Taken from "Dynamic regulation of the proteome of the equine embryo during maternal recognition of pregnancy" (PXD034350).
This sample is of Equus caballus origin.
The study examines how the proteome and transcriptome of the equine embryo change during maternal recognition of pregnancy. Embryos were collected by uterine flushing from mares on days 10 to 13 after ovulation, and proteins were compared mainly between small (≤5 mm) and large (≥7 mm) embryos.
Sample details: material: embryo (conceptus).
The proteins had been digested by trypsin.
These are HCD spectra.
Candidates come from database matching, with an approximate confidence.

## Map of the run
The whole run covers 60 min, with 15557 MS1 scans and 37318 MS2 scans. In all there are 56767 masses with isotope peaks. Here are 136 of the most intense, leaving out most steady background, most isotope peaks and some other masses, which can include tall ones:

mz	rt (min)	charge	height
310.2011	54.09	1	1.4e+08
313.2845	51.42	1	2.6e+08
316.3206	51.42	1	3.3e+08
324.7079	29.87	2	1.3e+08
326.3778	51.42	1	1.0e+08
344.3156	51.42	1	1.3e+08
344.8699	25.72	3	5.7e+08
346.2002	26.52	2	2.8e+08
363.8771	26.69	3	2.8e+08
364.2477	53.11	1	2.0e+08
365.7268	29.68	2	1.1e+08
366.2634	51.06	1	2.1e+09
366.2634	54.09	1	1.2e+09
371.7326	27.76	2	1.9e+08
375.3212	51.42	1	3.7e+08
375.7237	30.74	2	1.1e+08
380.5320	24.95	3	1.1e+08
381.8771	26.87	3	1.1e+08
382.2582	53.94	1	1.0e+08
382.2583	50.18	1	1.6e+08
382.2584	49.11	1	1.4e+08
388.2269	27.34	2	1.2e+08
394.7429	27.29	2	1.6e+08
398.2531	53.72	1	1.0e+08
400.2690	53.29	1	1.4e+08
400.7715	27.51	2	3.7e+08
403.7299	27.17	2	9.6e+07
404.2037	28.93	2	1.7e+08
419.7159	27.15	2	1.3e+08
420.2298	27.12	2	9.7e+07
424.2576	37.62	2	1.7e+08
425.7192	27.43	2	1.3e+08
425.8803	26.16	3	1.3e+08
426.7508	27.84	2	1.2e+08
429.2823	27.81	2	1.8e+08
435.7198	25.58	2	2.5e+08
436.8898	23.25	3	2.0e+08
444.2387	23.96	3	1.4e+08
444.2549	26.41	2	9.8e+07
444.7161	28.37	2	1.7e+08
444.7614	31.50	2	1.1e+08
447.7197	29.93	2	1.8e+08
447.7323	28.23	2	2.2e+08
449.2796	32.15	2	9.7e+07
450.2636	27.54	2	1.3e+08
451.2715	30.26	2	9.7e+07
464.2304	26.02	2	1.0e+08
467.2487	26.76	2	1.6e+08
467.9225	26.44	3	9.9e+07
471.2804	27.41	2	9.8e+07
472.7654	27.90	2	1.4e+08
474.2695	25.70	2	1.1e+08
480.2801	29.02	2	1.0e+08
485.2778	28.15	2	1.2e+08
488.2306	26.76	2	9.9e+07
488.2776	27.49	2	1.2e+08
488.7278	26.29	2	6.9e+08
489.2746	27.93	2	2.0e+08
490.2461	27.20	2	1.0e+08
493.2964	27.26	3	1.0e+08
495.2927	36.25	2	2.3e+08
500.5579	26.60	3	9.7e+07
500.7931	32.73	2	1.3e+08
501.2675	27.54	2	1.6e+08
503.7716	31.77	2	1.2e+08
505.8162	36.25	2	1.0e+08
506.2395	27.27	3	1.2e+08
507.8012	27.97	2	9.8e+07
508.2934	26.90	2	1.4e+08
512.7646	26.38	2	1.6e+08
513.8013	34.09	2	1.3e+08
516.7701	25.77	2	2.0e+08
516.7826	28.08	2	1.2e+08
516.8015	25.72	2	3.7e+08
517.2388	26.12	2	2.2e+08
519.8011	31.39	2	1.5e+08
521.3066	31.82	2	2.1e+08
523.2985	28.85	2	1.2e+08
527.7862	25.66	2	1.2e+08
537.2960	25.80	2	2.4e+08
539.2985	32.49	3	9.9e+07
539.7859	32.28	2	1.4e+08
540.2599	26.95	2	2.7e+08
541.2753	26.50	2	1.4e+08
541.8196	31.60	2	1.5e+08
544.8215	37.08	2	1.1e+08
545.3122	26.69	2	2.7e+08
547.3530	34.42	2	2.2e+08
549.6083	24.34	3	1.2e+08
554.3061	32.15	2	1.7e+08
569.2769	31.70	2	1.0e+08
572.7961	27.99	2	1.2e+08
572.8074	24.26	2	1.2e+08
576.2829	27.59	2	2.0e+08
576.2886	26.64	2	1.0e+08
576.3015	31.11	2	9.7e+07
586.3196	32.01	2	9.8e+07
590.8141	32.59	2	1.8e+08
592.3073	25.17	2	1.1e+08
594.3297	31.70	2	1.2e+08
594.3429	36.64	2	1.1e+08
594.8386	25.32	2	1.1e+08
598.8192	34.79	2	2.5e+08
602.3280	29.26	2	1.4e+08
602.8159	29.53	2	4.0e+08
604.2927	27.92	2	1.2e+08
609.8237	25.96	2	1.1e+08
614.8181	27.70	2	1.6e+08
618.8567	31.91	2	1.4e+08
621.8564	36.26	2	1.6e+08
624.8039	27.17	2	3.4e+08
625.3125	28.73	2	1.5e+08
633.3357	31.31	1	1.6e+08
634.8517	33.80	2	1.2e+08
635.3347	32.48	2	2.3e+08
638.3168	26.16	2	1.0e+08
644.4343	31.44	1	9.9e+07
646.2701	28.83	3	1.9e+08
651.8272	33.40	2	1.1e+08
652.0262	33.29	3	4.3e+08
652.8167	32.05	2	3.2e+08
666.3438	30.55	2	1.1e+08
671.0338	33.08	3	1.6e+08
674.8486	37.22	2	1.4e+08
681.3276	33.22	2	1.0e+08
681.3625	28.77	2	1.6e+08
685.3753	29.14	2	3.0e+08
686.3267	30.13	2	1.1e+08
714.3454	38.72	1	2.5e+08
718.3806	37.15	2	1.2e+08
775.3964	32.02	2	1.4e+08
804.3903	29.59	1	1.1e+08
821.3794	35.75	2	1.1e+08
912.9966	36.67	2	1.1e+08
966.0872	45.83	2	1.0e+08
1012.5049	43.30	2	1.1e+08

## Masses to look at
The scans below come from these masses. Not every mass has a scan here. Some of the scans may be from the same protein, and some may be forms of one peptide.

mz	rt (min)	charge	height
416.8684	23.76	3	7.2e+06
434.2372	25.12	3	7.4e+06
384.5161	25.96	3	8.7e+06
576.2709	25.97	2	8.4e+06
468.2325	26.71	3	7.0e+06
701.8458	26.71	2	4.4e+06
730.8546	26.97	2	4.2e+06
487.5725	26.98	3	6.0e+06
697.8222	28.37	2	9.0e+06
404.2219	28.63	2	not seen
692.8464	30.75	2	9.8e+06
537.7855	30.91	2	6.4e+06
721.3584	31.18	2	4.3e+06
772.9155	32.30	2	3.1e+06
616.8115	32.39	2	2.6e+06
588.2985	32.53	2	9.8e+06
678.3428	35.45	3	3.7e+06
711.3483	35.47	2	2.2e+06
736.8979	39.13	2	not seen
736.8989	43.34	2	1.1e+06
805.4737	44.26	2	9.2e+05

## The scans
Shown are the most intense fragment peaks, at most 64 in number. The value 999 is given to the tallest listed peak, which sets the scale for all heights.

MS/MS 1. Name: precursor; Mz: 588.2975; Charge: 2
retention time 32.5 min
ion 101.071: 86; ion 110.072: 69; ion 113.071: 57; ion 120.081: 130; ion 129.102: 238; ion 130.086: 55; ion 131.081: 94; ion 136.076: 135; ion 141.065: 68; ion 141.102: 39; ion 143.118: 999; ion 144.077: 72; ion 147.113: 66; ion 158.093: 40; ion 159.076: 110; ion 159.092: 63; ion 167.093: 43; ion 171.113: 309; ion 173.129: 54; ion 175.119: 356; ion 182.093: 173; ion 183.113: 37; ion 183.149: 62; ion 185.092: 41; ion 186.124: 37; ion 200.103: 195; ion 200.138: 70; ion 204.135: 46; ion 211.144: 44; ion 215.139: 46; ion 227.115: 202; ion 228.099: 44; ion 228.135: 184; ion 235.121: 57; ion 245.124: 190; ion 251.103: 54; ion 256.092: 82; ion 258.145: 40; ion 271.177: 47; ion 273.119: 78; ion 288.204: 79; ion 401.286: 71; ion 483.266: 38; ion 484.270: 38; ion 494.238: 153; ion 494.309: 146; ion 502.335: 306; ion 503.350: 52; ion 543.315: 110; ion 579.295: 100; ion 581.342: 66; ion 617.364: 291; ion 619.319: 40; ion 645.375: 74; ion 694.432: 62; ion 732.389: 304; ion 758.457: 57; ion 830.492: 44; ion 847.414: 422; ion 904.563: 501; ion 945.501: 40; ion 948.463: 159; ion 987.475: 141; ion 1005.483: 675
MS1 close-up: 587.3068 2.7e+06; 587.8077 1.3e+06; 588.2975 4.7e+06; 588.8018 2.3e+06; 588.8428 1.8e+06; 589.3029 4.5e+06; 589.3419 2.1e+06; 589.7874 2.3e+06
Annotation: a2 (143.118), y9 (1005.483), y7 (847.414), y1 (175.119), b2 (171.113), y4 (502.335), y6 (732.389), y5 (617.364), b3 (228.135), y8 (948.463), y9-H2O++ (494.238), y9-H2O (987.475), GT internal (159.076), prec-H2O++ (579.295), GT-CO internal (131.081), y2 (288.204), y3 (401.286), a3 (200.138), GT-H2O internal (141.065), y2-NH3 (271.177), TL internal (215.139), y1-NH3 (158.093)
Proposed sequence: GLGTDDDTLIR, 0.99

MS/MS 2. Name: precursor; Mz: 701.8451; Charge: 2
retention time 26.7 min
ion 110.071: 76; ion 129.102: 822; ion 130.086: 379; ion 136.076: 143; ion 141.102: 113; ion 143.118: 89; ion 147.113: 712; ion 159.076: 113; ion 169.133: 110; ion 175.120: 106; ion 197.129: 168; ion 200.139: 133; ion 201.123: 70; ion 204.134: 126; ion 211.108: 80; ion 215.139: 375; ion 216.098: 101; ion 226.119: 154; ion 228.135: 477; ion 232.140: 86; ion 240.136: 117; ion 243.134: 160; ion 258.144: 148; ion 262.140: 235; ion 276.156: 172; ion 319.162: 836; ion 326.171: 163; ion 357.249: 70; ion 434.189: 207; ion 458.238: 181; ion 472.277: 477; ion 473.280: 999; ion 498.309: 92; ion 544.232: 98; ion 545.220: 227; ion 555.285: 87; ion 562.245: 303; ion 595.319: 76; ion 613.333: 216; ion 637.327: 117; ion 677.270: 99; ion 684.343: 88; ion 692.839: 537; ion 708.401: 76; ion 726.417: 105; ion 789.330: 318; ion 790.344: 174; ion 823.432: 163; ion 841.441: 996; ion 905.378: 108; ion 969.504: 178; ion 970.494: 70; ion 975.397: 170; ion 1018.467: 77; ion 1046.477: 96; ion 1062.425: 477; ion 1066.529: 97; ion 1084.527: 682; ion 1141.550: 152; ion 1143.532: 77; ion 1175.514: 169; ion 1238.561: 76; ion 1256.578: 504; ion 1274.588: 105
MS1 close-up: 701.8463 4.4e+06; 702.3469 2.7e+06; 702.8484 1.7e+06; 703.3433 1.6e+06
Annotation: b7 (841.441), y3 (319.162), y1-H2O (129.102), y1 (147.113), b9 (1084.527), prec-H2O++ (692.839), b11 (1256.578), y1-NH3 (130.086), a2 (215.139), y5 (562.245), y2 (262.140), y5-NH3 (545.220), b5 (613.333), y4 (434.189), b8 (969.504), b7-H2O (823.432), b2 (243.134), b10 (1141.550), y11++ (637.327), y8 (905.378), b6 (726.417), y6 (677.270), y5-H2O (544.232), b9-H2O (1066.529), b4 (498.309), y10-NH3 (1143.532), b6-H2O (708.401), b5-H2O (595.319), b11-H2O (1238.561)
Proposed sequence: EIVRDLDQDGDK, 0.99

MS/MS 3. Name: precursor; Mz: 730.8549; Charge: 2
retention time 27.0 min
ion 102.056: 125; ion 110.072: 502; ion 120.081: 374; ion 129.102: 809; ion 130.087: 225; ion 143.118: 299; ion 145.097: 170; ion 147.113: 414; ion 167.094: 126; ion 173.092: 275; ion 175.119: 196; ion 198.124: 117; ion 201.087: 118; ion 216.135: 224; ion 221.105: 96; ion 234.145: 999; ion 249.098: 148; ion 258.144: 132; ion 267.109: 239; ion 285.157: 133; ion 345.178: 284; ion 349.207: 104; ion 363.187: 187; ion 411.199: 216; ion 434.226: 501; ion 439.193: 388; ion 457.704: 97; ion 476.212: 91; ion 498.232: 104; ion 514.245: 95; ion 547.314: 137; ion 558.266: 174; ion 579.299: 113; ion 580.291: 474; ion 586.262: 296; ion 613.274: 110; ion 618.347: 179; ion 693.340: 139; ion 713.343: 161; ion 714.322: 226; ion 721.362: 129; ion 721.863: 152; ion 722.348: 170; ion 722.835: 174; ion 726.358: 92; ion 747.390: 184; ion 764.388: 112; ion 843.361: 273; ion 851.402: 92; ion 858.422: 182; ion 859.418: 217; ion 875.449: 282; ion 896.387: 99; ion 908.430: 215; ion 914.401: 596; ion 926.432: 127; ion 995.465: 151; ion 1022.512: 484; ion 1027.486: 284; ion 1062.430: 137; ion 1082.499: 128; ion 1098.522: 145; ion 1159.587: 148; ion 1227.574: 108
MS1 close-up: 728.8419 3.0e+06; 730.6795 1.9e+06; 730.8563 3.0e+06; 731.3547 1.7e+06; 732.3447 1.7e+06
Annotation: y2 (234.145), y1-H2O (129.102), b8 (914.401), imm. H (110.072), y4 (434.226), y9 (1022.512), y10++ (580.291), y1 (147.113), b4 (439.193), imm. F (120.081), b5 (586.262), b9 (1027.486), y3-H2O (345.178), y8 (875.449), b2 (173.092), b7 (843.361), EH internal (267.109), b6 (714.322), y1-NH3 (130.087), y2-H2O (216.135), a4 (411.199), y3 (363.187), y7 (747.390), y8-NH3 (858.422), y6 (618.347), a5 (558.266), prec-NH3++ (722.348), a2 (145.097), EH-H2O internal (249.098), b10 (1098.522), y5 (547.314), imm. E (102.056), AE internal (201.087), b11 (1227.574), b8-H2O (896.387), b8++ (457.704), b9++ (514.245), FQEA internal (476.212)
Proposed sequence: TAEHFQEAIAESK, 0.99

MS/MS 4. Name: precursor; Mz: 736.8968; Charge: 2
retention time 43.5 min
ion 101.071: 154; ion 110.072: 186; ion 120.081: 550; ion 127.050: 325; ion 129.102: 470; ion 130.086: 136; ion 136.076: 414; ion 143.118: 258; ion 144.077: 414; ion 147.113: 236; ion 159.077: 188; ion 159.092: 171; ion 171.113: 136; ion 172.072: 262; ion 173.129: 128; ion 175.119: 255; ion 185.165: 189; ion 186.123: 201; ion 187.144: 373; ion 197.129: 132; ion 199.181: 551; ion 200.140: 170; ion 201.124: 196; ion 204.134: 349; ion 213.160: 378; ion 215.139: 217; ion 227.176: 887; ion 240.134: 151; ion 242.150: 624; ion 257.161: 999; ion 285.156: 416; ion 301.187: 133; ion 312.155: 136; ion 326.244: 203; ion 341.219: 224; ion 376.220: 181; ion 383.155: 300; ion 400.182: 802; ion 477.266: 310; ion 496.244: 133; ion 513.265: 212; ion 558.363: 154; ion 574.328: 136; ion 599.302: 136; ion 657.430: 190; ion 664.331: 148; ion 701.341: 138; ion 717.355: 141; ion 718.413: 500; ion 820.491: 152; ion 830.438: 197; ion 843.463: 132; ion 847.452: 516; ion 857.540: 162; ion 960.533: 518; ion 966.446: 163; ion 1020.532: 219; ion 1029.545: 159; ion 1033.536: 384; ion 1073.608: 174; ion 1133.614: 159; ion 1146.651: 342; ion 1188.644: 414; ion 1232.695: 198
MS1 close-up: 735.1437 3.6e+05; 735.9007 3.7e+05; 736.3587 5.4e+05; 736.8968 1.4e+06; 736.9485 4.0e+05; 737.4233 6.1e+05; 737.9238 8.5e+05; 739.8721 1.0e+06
Annotation: a2 (257.161), b3 (400.182), GAI internal (242.150), y10 (960.533), y9 (847.452), y8 (718.413), y1-H2O (129.102), b2 (285.156), y12 (1188.644), a1 (144.077), y5 (477.266), b3-NH3 (383.155), b1 (172.072), y1 (147.113), b4 (513.265), y2-NH3 (201.124), y4 (376.220), y11 (1073.608), y2-H2O (200.140), y1-NH3 (130.086), b4-NH3 (496.244)
Proposed sequence: (+57.02)-NLDLLEGAITSAAK, 0.75; or anything else, 0.25

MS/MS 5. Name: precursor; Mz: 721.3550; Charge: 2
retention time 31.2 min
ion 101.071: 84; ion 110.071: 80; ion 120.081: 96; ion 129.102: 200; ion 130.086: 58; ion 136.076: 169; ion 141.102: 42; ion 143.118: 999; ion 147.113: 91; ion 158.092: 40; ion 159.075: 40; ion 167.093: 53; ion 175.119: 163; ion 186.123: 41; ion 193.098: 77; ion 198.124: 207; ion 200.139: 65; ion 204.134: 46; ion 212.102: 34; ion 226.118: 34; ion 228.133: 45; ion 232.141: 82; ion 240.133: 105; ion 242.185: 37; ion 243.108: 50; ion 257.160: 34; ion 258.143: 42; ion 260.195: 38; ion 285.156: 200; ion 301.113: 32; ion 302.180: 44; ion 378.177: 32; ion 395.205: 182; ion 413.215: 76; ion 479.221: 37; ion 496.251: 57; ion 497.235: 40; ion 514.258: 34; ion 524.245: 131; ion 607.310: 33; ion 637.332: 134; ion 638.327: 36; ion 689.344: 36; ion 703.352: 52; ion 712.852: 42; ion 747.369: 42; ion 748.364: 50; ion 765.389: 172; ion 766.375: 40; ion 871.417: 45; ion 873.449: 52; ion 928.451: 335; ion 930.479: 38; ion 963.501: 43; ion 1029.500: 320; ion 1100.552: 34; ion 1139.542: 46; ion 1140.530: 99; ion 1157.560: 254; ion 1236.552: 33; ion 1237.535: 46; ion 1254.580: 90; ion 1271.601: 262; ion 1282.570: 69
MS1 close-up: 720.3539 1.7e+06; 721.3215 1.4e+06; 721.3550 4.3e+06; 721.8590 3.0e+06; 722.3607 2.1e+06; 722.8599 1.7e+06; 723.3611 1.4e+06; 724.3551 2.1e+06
Annotation: a1 (143.118), y7 (928.451), y8 (1029.500), y10 (1271.601), y9 (1157.560), b2 (285.156), y3 (395.205), y6 (765.389), imm. Y (136.076), y1 (175.119), y5 (637.332), y4 (524.245), y9-NH3 (1140.530), y10-NH3 (1254.580), imm. Q (101.071), y2 (232.141), b3 (413.215), b4-H2O (496.251), y6-NH3 (748.364), NQ internal (243.108), y9-H2O (1139.542), y1-NH3 (158.092), b4-NH3 (497.235), a2 (257.160), b4 (514.258), y3-NH3 (378.177)
Proposed sequence: (+57.02)-INQTYQLEYGR, 0.80; or anything else, 0.20

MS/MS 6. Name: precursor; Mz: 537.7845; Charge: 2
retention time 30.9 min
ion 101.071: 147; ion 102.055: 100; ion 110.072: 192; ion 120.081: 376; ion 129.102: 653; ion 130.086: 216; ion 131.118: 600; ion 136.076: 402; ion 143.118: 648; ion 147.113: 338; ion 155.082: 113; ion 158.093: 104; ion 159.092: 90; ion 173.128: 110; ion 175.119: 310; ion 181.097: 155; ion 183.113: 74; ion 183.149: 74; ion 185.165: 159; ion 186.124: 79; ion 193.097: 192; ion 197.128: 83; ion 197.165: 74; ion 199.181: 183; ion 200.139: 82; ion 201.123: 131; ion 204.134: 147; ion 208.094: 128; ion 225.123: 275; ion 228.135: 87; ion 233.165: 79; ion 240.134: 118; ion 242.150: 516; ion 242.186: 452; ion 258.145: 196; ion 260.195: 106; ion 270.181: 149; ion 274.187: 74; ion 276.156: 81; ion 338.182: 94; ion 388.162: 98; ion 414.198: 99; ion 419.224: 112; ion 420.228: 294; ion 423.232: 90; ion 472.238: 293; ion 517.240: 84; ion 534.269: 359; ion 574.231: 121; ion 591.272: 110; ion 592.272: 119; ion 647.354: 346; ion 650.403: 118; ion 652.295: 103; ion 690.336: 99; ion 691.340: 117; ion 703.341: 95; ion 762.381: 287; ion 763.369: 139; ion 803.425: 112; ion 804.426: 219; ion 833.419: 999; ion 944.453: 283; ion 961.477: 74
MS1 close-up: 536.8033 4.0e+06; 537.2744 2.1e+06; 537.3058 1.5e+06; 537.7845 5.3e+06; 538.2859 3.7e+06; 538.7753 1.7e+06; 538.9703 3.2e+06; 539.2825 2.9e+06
Annotation: y7 (833.419), y1-H2O (129.102), b2 (242.150), y2-H2O (242.186), y4 (534.269), y5 (647.354), y1 (147.113), y3 (420.228), y8-H2O++ (472.238), y6 (762.381), y8-NH3 (944.453), b2-NH3 (225.123), y1-NH3 (130.086), imm. Q (101.071), y2 (260.195), ADLN internal (414.198), LNC(+57.02) internal (388.162), y4-NH3 (517.240), y8 (961.477)
Proposed sequence: LQADLNC(+57.02)IK, 0.50; or LQADLNC(+57.02)LK, 0.50

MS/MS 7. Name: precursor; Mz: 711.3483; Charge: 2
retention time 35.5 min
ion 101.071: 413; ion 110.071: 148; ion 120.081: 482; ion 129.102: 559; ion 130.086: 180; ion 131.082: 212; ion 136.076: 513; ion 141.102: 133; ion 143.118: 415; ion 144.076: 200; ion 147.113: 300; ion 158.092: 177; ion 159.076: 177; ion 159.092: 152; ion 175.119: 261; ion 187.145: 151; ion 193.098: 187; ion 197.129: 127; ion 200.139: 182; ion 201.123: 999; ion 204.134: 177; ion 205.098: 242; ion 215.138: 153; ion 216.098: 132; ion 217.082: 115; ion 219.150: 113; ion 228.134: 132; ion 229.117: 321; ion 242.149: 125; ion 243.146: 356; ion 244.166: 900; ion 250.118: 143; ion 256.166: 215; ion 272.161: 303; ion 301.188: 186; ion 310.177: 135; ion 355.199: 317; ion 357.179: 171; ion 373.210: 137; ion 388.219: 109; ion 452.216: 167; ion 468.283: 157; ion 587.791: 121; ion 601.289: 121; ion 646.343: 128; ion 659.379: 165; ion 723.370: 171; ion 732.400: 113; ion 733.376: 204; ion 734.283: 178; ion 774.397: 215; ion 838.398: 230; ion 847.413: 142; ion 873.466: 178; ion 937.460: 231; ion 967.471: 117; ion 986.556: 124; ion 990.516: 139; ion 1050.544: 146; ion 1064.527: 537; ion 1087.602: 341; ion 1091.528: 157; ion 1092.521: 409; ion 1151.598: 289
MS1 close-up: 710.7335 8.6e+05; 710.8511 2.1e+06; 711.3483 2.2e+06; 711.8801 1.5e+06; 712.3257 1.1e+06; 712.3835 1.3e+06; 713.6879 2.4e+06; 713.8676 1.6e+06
Annotation: a2 (201.123), y1-H2O (129.102), y10 (1064.527), imm. F (120.081), imm. Q (101.071), b2 (229.117), y1 (147.113), y7 (733.376), y2-H2O (200.139), y1-NH3 (130.086), b3 (357.179), y6 (646.343), y11-H2O++ (587.791), y9 (967.471)
Proposed sequence: DIQPSFSAEDIAK as its M+1 isotope, 0.90

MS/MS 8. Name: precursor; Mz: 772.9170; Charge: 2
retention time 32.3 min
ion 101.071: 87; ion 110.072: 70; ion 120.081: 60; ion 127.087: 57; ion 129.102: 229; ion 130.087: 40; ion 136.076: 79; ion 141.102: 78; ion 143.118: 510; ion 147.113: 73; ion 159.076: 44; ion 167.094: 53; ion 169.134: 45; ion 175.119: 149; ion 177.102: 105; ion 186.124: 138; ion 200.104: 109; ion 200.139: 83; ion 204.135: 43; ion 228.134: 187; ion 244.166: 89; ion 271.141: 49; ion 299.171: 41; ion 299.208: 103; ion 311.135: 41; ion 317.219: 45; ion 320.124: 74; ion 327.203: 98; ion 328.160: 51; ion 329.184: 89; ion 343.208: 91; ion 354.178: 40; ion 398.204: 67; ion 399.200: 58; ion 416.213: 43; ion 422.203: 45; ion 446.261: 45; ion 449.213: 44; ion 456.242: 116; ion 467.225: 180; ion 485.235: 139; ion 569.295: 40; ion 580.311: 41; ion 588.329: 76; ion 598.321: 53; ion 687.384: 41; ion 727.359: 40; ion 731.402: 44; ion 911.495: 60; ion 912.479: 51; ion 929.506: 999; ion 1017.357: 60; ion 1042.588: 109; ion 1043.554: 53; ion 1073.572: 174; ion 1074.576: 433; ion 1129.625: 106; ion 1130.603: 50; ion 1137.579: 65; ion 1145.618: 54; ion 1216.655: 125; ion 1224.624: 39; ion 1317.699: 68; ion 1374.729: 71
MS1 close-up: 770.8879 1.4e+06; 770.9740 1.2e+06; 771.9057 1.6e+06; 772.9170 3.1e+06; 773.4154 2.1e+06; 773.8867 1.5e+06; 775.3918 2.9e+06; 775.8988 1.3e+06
Annotation: y9 (929.506), a1 (143.118), b2 (228.134), y1 (175.119), b5-H2O (485.235), y12 (1216.655), y10 (1042.588), y11 (1129.625), y3 (343.208), b3 (329.184), a2 (200.139), y14 (1374.729), y13 (1317.699), b4-H2O (398.204), y9-H2O (911.495), b6-H2O (598.321), y9-NH3 (912.479), y7 (731.402), GT internal (159.076), b4 (416.213)
Proposed sequence: (+57.02)-LGTSSLPTSTSLPAR, 0.85; or anything else, 0.15

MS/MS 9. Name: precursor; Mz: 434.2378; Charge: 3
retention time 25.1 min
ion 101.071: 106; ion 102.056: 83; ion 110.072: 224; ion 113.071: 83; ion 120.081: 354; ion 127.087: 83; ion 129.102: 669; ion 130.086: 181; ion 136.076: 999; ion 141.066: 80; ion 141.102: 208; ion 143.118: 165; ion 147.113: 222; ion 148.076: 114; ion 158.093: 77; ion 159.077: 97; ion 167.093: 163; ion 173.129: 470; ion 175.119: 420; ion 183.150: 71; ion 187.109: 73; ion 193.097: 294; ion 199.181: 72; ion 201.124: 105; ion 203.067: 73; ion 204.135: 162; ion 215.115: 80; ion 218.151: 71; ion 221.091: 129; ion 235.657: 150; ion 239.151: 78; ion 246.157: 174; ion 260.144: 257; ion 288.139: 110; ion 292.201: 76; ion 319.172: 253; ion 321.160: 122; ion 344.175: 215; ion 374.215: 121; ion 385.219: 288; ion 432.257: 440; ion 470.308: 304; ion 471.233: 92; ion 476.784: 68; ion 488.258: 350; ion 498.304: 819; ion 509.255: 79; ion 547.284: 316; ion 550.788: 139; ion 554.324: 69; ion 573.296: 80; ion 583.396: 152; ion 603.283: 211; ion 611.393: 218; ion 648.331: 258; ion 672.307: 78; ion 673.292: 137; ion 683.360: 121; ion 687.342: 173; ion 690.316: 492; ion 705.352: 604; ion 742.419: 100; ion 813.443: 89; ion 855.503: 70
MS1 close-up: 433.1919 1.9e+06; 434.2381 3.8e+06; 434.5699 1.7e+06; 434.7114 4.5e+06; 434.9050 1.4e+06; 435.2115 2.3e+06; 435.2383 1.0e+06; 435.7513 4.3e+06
Annotation: b4 (498.304), y6 (690.316), y1 (175.119), b2-NH3++ (120.081), y4 (488.258), a4 (470.308), b3 (385.219), b5 (611.393), y5 (603.283), y2 (246.157), a5 (583.396), y6-NH3 (673.292), y3 (374.215), imm. Q (101.071), y4-NH3 (471.233), b7 (813.443), imm. E (102.056), y6-H2O (672.307), b2-NH3 (239.151), y1-NH3 (158.093)
Proposed sequence: VRELISDNQAR, 0.99

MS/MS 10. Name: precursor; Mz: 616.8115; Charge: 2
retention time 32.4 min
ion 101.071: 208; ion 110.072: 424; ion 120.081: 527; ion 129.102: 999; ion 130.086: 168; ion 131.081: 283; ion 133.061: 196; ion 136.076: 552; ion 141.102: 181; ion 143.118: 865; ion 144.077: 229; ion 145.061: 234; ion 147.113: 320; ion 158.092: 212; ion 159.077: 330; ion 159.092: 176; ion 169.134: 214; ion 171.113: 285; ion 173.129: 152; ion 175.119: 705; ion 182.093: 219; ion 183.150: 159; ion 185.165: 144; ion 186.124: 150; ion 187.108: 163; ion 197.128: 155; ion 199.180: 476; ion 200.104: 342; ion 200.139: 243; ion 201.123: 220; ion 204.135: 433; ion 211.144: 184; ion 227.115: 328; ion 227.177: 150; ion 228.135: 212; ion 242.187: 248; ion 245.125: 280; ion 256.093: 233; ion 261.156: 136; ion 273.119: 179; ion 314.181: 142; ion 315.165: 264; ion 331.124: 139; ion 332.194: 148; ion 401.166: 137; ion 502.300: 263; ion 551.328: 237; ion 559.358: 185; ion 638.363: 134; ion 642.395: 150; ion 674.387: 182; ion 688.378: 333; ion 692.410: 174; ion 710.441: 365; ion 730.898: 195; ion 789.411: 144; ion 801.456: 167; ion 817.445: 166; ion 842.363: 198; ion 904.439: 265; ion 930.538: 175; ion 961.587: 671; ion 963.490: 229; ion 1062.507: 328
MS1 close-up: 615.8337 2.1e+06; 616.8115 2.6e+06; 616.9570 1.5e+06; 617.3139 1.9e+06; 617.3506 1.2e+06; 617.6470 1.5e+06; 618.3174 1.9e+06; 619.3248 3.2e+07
Annotation: no assignments
Proposed sequence: none found

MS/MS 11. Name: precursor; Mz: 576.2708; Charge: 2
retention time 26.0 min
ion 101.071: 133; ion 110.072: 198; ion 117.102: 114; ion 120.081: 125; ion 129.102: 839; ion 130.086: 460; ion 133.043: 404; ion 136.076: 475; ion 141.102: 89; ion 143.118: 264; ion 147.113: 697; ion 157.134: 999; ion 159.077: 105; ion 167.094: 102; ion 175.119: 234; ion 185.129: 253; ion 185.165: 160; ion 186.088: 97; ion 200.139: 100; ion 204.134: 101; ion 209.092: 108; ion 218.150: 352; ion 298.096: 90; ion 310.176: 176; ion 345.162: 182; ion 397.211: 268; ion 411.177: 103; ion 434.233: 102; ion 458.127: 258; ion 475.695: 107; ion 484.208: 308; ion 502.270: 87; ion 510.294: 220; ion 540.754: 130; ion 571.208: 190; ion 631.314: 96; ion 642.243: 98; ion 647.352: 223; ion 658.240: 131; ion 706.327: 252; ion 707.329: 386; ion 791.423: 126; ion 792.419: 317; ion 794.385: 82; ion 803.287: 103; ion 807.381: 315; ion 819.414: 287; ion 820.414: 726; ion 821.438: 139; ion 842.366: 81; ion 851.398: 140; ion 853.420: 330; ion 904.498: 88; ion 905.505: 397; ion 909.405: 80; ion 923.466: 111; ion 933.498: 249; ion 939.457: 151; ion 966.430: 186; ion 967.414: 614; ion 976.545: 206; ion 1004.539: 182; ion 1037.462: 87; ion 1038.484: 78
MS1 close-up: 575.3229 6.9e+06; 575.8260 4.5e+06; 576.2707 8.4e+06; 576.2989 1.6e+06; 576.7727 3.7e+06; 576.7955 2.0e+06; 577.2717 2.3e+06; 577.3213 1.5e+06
Annotation: a2 (157.134), y1-H2O (129.102), y1 (147.113), y7 (967.414), imm. Y (136.076), y1-NH3 (130.086), imm. C(cam) (133.043), y6 (807.381), y7++ (484.208), y3 (397.211), C(+57.02)C(+57.02)H internal (458.127), b2 (185.129), y5 (647.352), y4 (510.294), imm. H (110.072), b3 (345.162), y2 (310.176), y8++ (540.754), y7-NH3++ (475.695), b5 (642.243), b7 (842.366)
Proposed sequence: ALC(+57.02)C(+57.02)HLSYK, 0.99

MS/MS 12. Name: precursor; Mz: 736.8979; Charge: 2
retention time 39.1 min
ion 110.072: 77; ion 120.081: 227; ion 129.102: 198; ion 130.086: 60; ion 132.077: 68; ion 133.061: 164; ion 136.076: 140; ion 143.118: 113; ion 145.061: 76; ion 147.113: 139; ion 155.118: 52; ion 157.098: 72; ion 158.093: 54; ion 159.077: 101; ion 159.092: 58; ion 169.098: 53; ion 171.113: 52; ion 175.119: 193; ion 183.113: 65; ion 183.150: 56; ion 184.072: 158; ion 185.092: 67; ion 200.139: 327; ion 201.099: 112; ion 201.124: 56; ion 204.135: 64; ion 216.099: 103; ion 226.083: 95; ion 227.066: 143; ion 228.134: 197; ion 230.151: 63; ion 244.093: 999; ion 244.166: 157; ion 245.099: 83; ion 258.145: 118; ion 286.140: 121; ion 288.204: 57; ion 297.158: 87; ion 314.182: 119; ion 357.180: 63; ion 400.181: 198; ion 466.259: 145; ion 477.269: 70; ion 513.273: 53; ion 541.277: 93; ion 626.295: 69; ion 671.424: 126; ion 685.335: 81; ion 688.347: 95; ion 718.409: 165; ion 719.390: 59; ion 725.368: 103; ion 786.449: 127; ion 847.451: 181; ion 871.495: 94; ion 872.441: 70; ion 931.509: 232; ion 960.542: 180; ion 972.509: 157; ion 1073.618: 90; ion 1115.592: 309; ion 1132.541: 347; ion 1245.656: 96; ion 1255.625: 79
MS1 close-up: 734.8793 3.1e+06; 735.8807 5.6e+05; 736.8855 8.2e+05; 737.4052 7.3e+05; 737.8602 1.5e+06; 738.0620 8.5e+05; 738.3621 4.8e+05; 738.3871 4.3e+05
Annotation: a2 (200.139), y1-H2O (129.102), b3 (400.181), b2 (228.134), y9 (847.451), y10 (960.542), y8 (718.409), y1 (147.113), y12 (1245.656), y11 (1073.618), y5 (477.269), y1-NH3 (130.086), y2-NH3 (201.124), b4 (513.273)
Proposed sequence: NLD(+57.02)LLEGAITSAAK, 0.90

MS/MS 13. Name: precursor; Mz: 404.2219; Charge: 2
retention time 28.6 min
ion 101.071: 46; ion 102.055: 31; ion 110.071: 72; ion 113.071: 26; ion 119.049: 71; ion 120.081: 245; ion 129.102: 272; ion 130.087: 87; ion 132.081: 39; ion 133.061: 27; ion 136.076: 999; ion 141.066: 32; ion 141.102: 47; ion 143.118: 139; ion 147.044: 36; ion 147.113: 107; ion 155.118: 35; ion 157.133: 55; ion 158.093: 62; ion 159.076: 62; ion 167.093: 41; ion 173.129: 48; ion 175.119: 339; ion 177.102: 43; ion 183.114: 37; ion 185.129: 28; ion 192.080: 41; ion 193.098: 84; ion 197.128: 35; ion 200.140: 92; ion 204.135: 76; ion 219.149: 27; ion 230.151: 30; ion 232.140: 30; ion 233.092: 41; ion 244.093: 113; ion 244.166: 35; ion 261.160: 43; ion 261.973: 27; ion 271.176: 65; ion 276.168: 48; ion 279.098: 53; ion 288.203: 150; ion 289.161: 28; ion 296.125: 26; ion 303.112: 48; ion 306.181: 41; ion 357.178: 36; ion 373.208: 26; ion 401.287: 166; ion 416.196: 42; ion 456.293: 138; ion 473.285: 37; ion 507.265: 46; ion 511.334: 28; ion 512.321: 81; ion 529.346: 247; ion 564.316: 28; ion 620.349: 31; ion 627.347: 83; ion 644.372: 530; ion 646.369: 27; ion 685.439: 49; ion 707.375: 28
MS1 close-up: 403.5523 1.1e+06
Annotation: imm. Y (136.076), y6 (644.372), y1 (175.119), y5 (529.346), y2 (288.203), y6-NH3 (627.347), y5-NH3 (512.321), y2-NH3 (271.176), y1-NH3 (158.093), AI-CO internal (157.133), b2 (279.098), DIGA internal (357.178), AI internal (185.129)
Proposed sequence: YDIGAIR, 0.35; or anything else, 0.65

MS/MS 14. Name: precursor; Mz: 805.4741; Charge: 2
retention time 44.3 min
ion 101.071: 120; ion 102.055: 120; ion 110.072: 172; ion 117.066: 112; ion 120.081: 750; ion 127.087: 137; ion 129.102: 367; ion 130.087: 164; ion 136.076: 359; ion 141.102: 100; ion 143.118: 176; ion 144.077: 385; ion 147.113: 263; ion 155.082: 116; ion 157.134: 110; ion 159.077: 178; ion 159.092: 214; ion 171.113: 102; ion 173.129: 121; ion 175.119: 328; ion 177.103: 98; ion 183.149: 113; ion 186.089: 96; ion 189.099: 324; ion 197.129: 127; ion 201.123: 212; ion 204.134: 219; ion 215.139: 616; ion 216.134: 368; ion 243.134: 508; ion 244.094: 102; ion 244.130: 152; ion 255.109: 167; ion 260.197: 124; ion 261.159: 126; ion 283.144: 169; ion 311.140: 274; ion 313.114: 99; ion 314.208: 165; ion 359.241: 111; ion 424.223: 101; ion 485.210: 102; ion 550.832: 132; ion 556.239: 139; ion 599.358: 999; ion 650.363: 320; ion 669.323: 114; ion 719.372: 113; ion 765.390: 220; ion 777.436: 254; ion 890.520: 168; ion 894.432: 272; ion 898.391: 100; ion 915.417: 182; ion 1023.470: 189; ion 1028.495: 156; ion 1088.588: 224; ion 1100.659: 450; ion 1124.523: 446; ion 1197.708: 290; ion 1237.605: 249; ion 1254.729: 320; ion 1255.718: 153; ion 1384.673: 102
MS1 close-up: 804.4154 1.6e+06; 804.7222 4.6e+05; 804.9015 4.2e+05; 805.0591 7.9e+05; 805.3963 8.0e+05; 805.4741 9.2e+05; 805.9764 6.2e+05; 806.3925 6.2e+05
Annotation: y11++ (599.358), a2 (215.139), b2 (243.134), y10 (1100.659), y1-H2O (129.102), y12 (1254.729), y11 (1197.708), y1 (147.113), y7 (777.436), y8 (890.520), y1-NH3 (130.087), y10++ (550.832), y2 (260.197), a1 (102.055)
Proposed sequence: ELLGPPLIETVSTLK, 0.99

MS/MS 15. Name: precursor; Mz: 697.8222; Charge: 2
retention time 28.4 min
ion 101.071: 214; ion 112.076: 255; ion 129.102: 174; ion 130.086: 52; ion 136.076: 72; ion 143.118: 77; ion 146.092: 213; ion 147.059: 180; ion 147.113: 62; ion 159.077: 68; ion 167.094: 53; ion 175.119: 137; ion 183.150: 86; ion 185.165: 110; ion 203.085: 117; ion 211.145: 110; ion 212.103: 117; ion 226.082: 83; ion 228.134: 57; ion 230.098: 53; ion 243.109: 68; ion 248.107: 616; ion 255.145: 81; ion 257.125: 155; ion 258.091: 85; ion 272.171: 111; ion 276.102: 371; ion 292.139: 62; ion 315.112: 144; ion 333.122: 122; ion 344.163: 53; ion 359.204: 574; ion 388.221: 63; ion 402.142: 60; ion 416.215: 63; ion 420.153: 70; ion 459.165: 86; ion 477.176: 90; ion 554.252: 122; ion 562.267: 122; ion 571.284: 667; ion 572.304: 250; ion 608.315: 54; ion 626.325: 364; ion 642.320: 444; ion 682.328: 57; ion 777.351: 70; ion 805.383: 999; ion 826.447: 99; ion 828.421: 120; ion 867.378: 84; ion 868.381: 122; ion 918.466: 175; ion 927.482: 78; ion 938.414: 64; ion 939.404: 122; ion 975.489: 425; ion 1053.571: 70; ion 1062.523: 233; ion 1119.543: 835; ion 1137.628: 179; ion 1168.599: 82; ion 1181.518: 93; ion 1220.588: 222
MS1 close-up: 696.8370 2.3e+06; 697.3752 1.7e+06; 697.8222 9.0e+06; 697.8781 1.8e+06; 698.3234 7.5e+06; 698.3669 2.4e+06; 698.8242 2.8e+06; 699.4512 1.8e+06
Annotation: y7 (805.383), y11 (1119.543), y5 (571.284), a2 (248.107), y3 (359.204), y6 (642.320), y9 (975.489), b2 (276.102), y10 (1062.523), y12 (1220.588), a1 (147.059), y8 (918.466), b3-H2O (315.112), y1 (175.119), y5-NH3 (554.252), b3 (333.122), y2 (272.171), b5 (477.176), b5-H2O (459.165), b2-H2O (258.091), y2-NH3 (255.145), imm. Y (136.076), b4 (420.153), TG internal (159.077), b4-H2O (402.142)
Proposed sequence: (+43.01)-MTGSGIYAPDSPR, 0.80; or anything else, 0.20

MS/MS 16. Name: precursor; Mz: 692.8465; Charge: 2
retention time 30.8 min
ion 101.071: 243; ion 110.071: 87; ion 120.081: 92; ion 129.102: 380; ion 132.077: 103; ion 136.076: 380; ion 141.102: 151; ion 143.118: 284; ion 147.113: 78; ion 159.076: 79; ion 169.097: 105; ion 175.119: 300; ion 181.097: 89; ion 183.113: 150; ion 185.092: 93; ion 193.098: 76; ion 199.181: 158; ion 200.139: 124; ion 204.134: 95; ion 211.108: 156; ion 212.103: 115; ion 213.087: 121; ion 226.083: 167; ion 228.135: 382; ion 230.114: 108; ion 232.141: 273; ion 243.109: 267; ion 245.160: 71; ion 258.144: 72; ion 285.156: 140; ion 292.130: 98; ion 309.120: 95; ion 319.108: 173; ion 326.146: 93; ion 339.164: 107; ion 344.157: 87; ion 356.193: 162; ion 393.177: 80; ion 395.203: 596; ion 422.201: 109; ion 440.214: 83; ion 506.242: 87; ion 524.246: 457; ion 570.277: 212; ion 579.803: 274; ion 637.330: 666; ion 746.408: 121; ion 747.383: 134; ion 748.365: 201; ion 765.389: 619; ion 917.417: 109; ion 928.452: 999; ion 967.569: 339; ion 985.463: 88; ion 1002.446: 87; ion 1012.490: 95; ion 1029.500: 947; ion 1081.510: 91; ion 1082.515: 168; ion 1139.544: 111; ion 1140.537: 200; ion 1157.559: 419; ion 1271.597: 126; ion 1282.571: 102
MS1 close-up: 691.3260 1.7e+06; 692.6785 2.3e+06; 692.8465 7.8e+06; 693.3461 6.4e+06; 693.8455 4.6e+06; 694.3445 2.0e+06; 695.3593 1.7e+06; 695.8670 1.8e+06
Annotation: y7 (928.452), y8 (1029.500), y5 (637.330), y6 (765.389), y3 (395.203), y4 (524.246), y9 (1157.559), b2 (228.135), imm. Y (136.076), y1 (175.119), y2 (232.141), NQ internal (243.109), imm. Q (101.071), y9-H2O++ (570.277), b6 (748.365), y9-NH3 (1140.537), b3 (356.193), b2-NH3 (211.108), y6-H2O (747.383), y10 (1271.597), a2 (200.139), QT-H2O internal (212.103), y9-H2O (1139.544), QT internal (230.114), b3-NH3 (339.164), YQ internal (292.130), NQT-H2O internal (326.146), NQT internal (344.157), b4-NH3 (440.214), QTY internal (393.177)
Proposed sequence: INQTYQLEYGR, 0.99

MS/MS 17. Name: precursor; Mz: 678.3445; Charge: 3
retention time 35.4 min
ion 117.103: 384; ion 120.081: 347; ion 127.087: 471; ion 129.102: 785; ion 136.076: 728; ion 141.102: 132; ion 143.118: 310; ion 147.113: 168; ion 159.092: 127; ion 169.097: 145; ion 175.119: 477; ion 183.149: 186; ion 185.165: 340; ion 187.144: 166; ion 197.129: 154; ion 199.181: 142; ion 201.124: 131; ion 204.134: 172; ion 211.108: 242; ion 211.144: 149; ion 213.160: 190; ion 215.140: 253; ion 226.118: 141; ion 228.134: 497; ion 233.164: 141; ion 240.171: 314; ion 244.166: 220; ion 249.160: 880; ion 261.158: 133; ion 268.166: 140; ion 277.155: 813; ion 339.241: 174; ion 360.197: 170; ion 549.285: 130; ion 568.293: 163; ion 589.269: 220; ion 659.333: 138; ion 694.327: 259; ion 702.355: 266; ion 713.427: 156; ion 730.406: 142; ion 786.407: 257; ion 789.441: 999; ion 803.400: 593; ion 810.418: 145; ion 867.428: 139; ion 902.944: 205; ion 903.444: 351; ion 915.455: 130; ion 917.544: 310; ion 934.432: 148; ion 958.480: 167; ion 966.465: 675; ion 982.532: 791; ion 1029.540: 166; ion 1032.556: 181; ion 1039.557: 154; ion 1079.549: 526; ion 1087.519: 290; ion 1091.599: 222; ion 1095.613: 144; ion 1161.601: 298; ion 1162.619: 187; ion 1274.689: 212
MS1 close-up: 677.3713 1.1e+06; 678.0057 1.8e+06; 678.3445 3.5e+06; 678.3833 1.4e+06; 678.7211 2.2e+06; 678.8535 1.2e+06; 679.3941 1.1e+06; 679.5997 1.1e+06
Annotation: y6 (789.441), b2 (228.134), y1 (175.119), y15++ iso1 (903.444), imm. F (120.081), y7 (917.544), y9 (1161.601), b2-NH3 (211.108), y10 (1274.689), y15++ (902.944), y8 (1032.556), y14++ (867.428), imm. W (159.092)
Proposed sequence: VQAC(+57.02)NNALEDKPAFLWR as its M+1 isotope, 0.99

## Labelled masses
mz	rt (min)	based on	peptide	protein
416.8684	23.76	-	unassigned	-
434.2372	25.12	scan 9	VRELISDNQAR	MCM3
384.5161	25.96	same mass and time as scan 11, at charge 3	ALC(+57.02)C(+57.02)HLSYK	VNN1
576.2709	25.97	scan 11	ALC(+57.02)C(+57.02)HLSYK	VNN1
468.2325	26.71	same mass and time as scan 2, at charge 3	EIVRDLDQDGDK	SDF4
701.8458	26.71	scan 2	EIVRDLDQDGDK	SDF4
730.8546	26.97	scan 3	TAEHFQEAIAESK	SDF4
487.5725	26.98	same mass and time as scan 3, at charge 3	TAEHFQEAIAESK	SDF4
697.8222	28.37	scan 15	(+43.01)-MTGSGIYAPDSPR (uncertain)	VNN1, if the peptide is right
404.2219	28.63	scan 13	YDIGAIR (only a guess)	RANBP2, if the peptide is right
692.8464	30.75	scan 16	INQTYQLEYGR	ANXA4
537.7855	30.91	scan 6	LQADLNC(+57.02)IK (I or L uncertain)	N-acetyllactosaminide beta-1,6-N-acetylglucosaminyl-transferase (A0A9L0R1I6)
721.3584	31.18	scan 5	(+57.02)-INQTYQLEYGR (uncertain)	ANXA4, if the peptide is right
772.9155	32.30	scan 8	(+57.02)-LGTSSLPTSTSLPAR	SLC3A2
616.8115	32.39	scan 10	unassigned	-
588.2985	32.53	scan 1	GLGTDDDTLIR	ANXA4
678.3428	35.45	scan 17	VQAC(+57.02)NNALEDKPAFLWR as its M+1 isotope	N-acetyllactosaminide beta-1,6-N-acetylglucosaminyl-transferase (A0A9L0R1I6)
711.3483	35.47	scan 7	DIQPSFSAEDIAK as its M+1 isotope	MCM3
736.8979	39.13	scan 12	NLD(+57.02)LLEGAITSAAK	VNN1
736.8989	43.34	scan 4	(+57.02)-NLDLLEGAITSAAK (uncertain)	VNN1, if the peptide is right
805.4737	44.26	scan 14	ELLGPPLIETVSTLK	RANBP2

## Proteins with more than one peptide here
- Scans 1 and 16: 2 peptides of Annexin (ANXA4, F6S9R7). These scans cover residues 126-136 and 262-272 of its 321 residues. Scan 5 may belong here too.
- Scans 2 and 3: 2 peptides of 45 kDa calcium-binding protein (SDF4, F6PNM1). These scans cover residues 662-674 and 771-782 of its 893 residues.
- Scans 6 and 17: 2 peptides of N-acetyllactosaminide beta-1,6-N-acetylglucosaminyl-transferase (LOC100063291, A0A9L0R1I6). These scans cover residues 166-174 and 374-390 of its 699 residues.
- Scans 7 and 9: 2 peptides of DNA replication licensing factor MCM3 (MCM3, F6VAG4). These scans cover residues 36-46 and 271-283 of its 821 residues.
- Scans 11 and 12: 2 peptides of Pantetheinase (VNN1, F6Z129). These scans cover residues 57-70 and 361-369 of its 516 residues. Scans 4 and 15 may belong here too.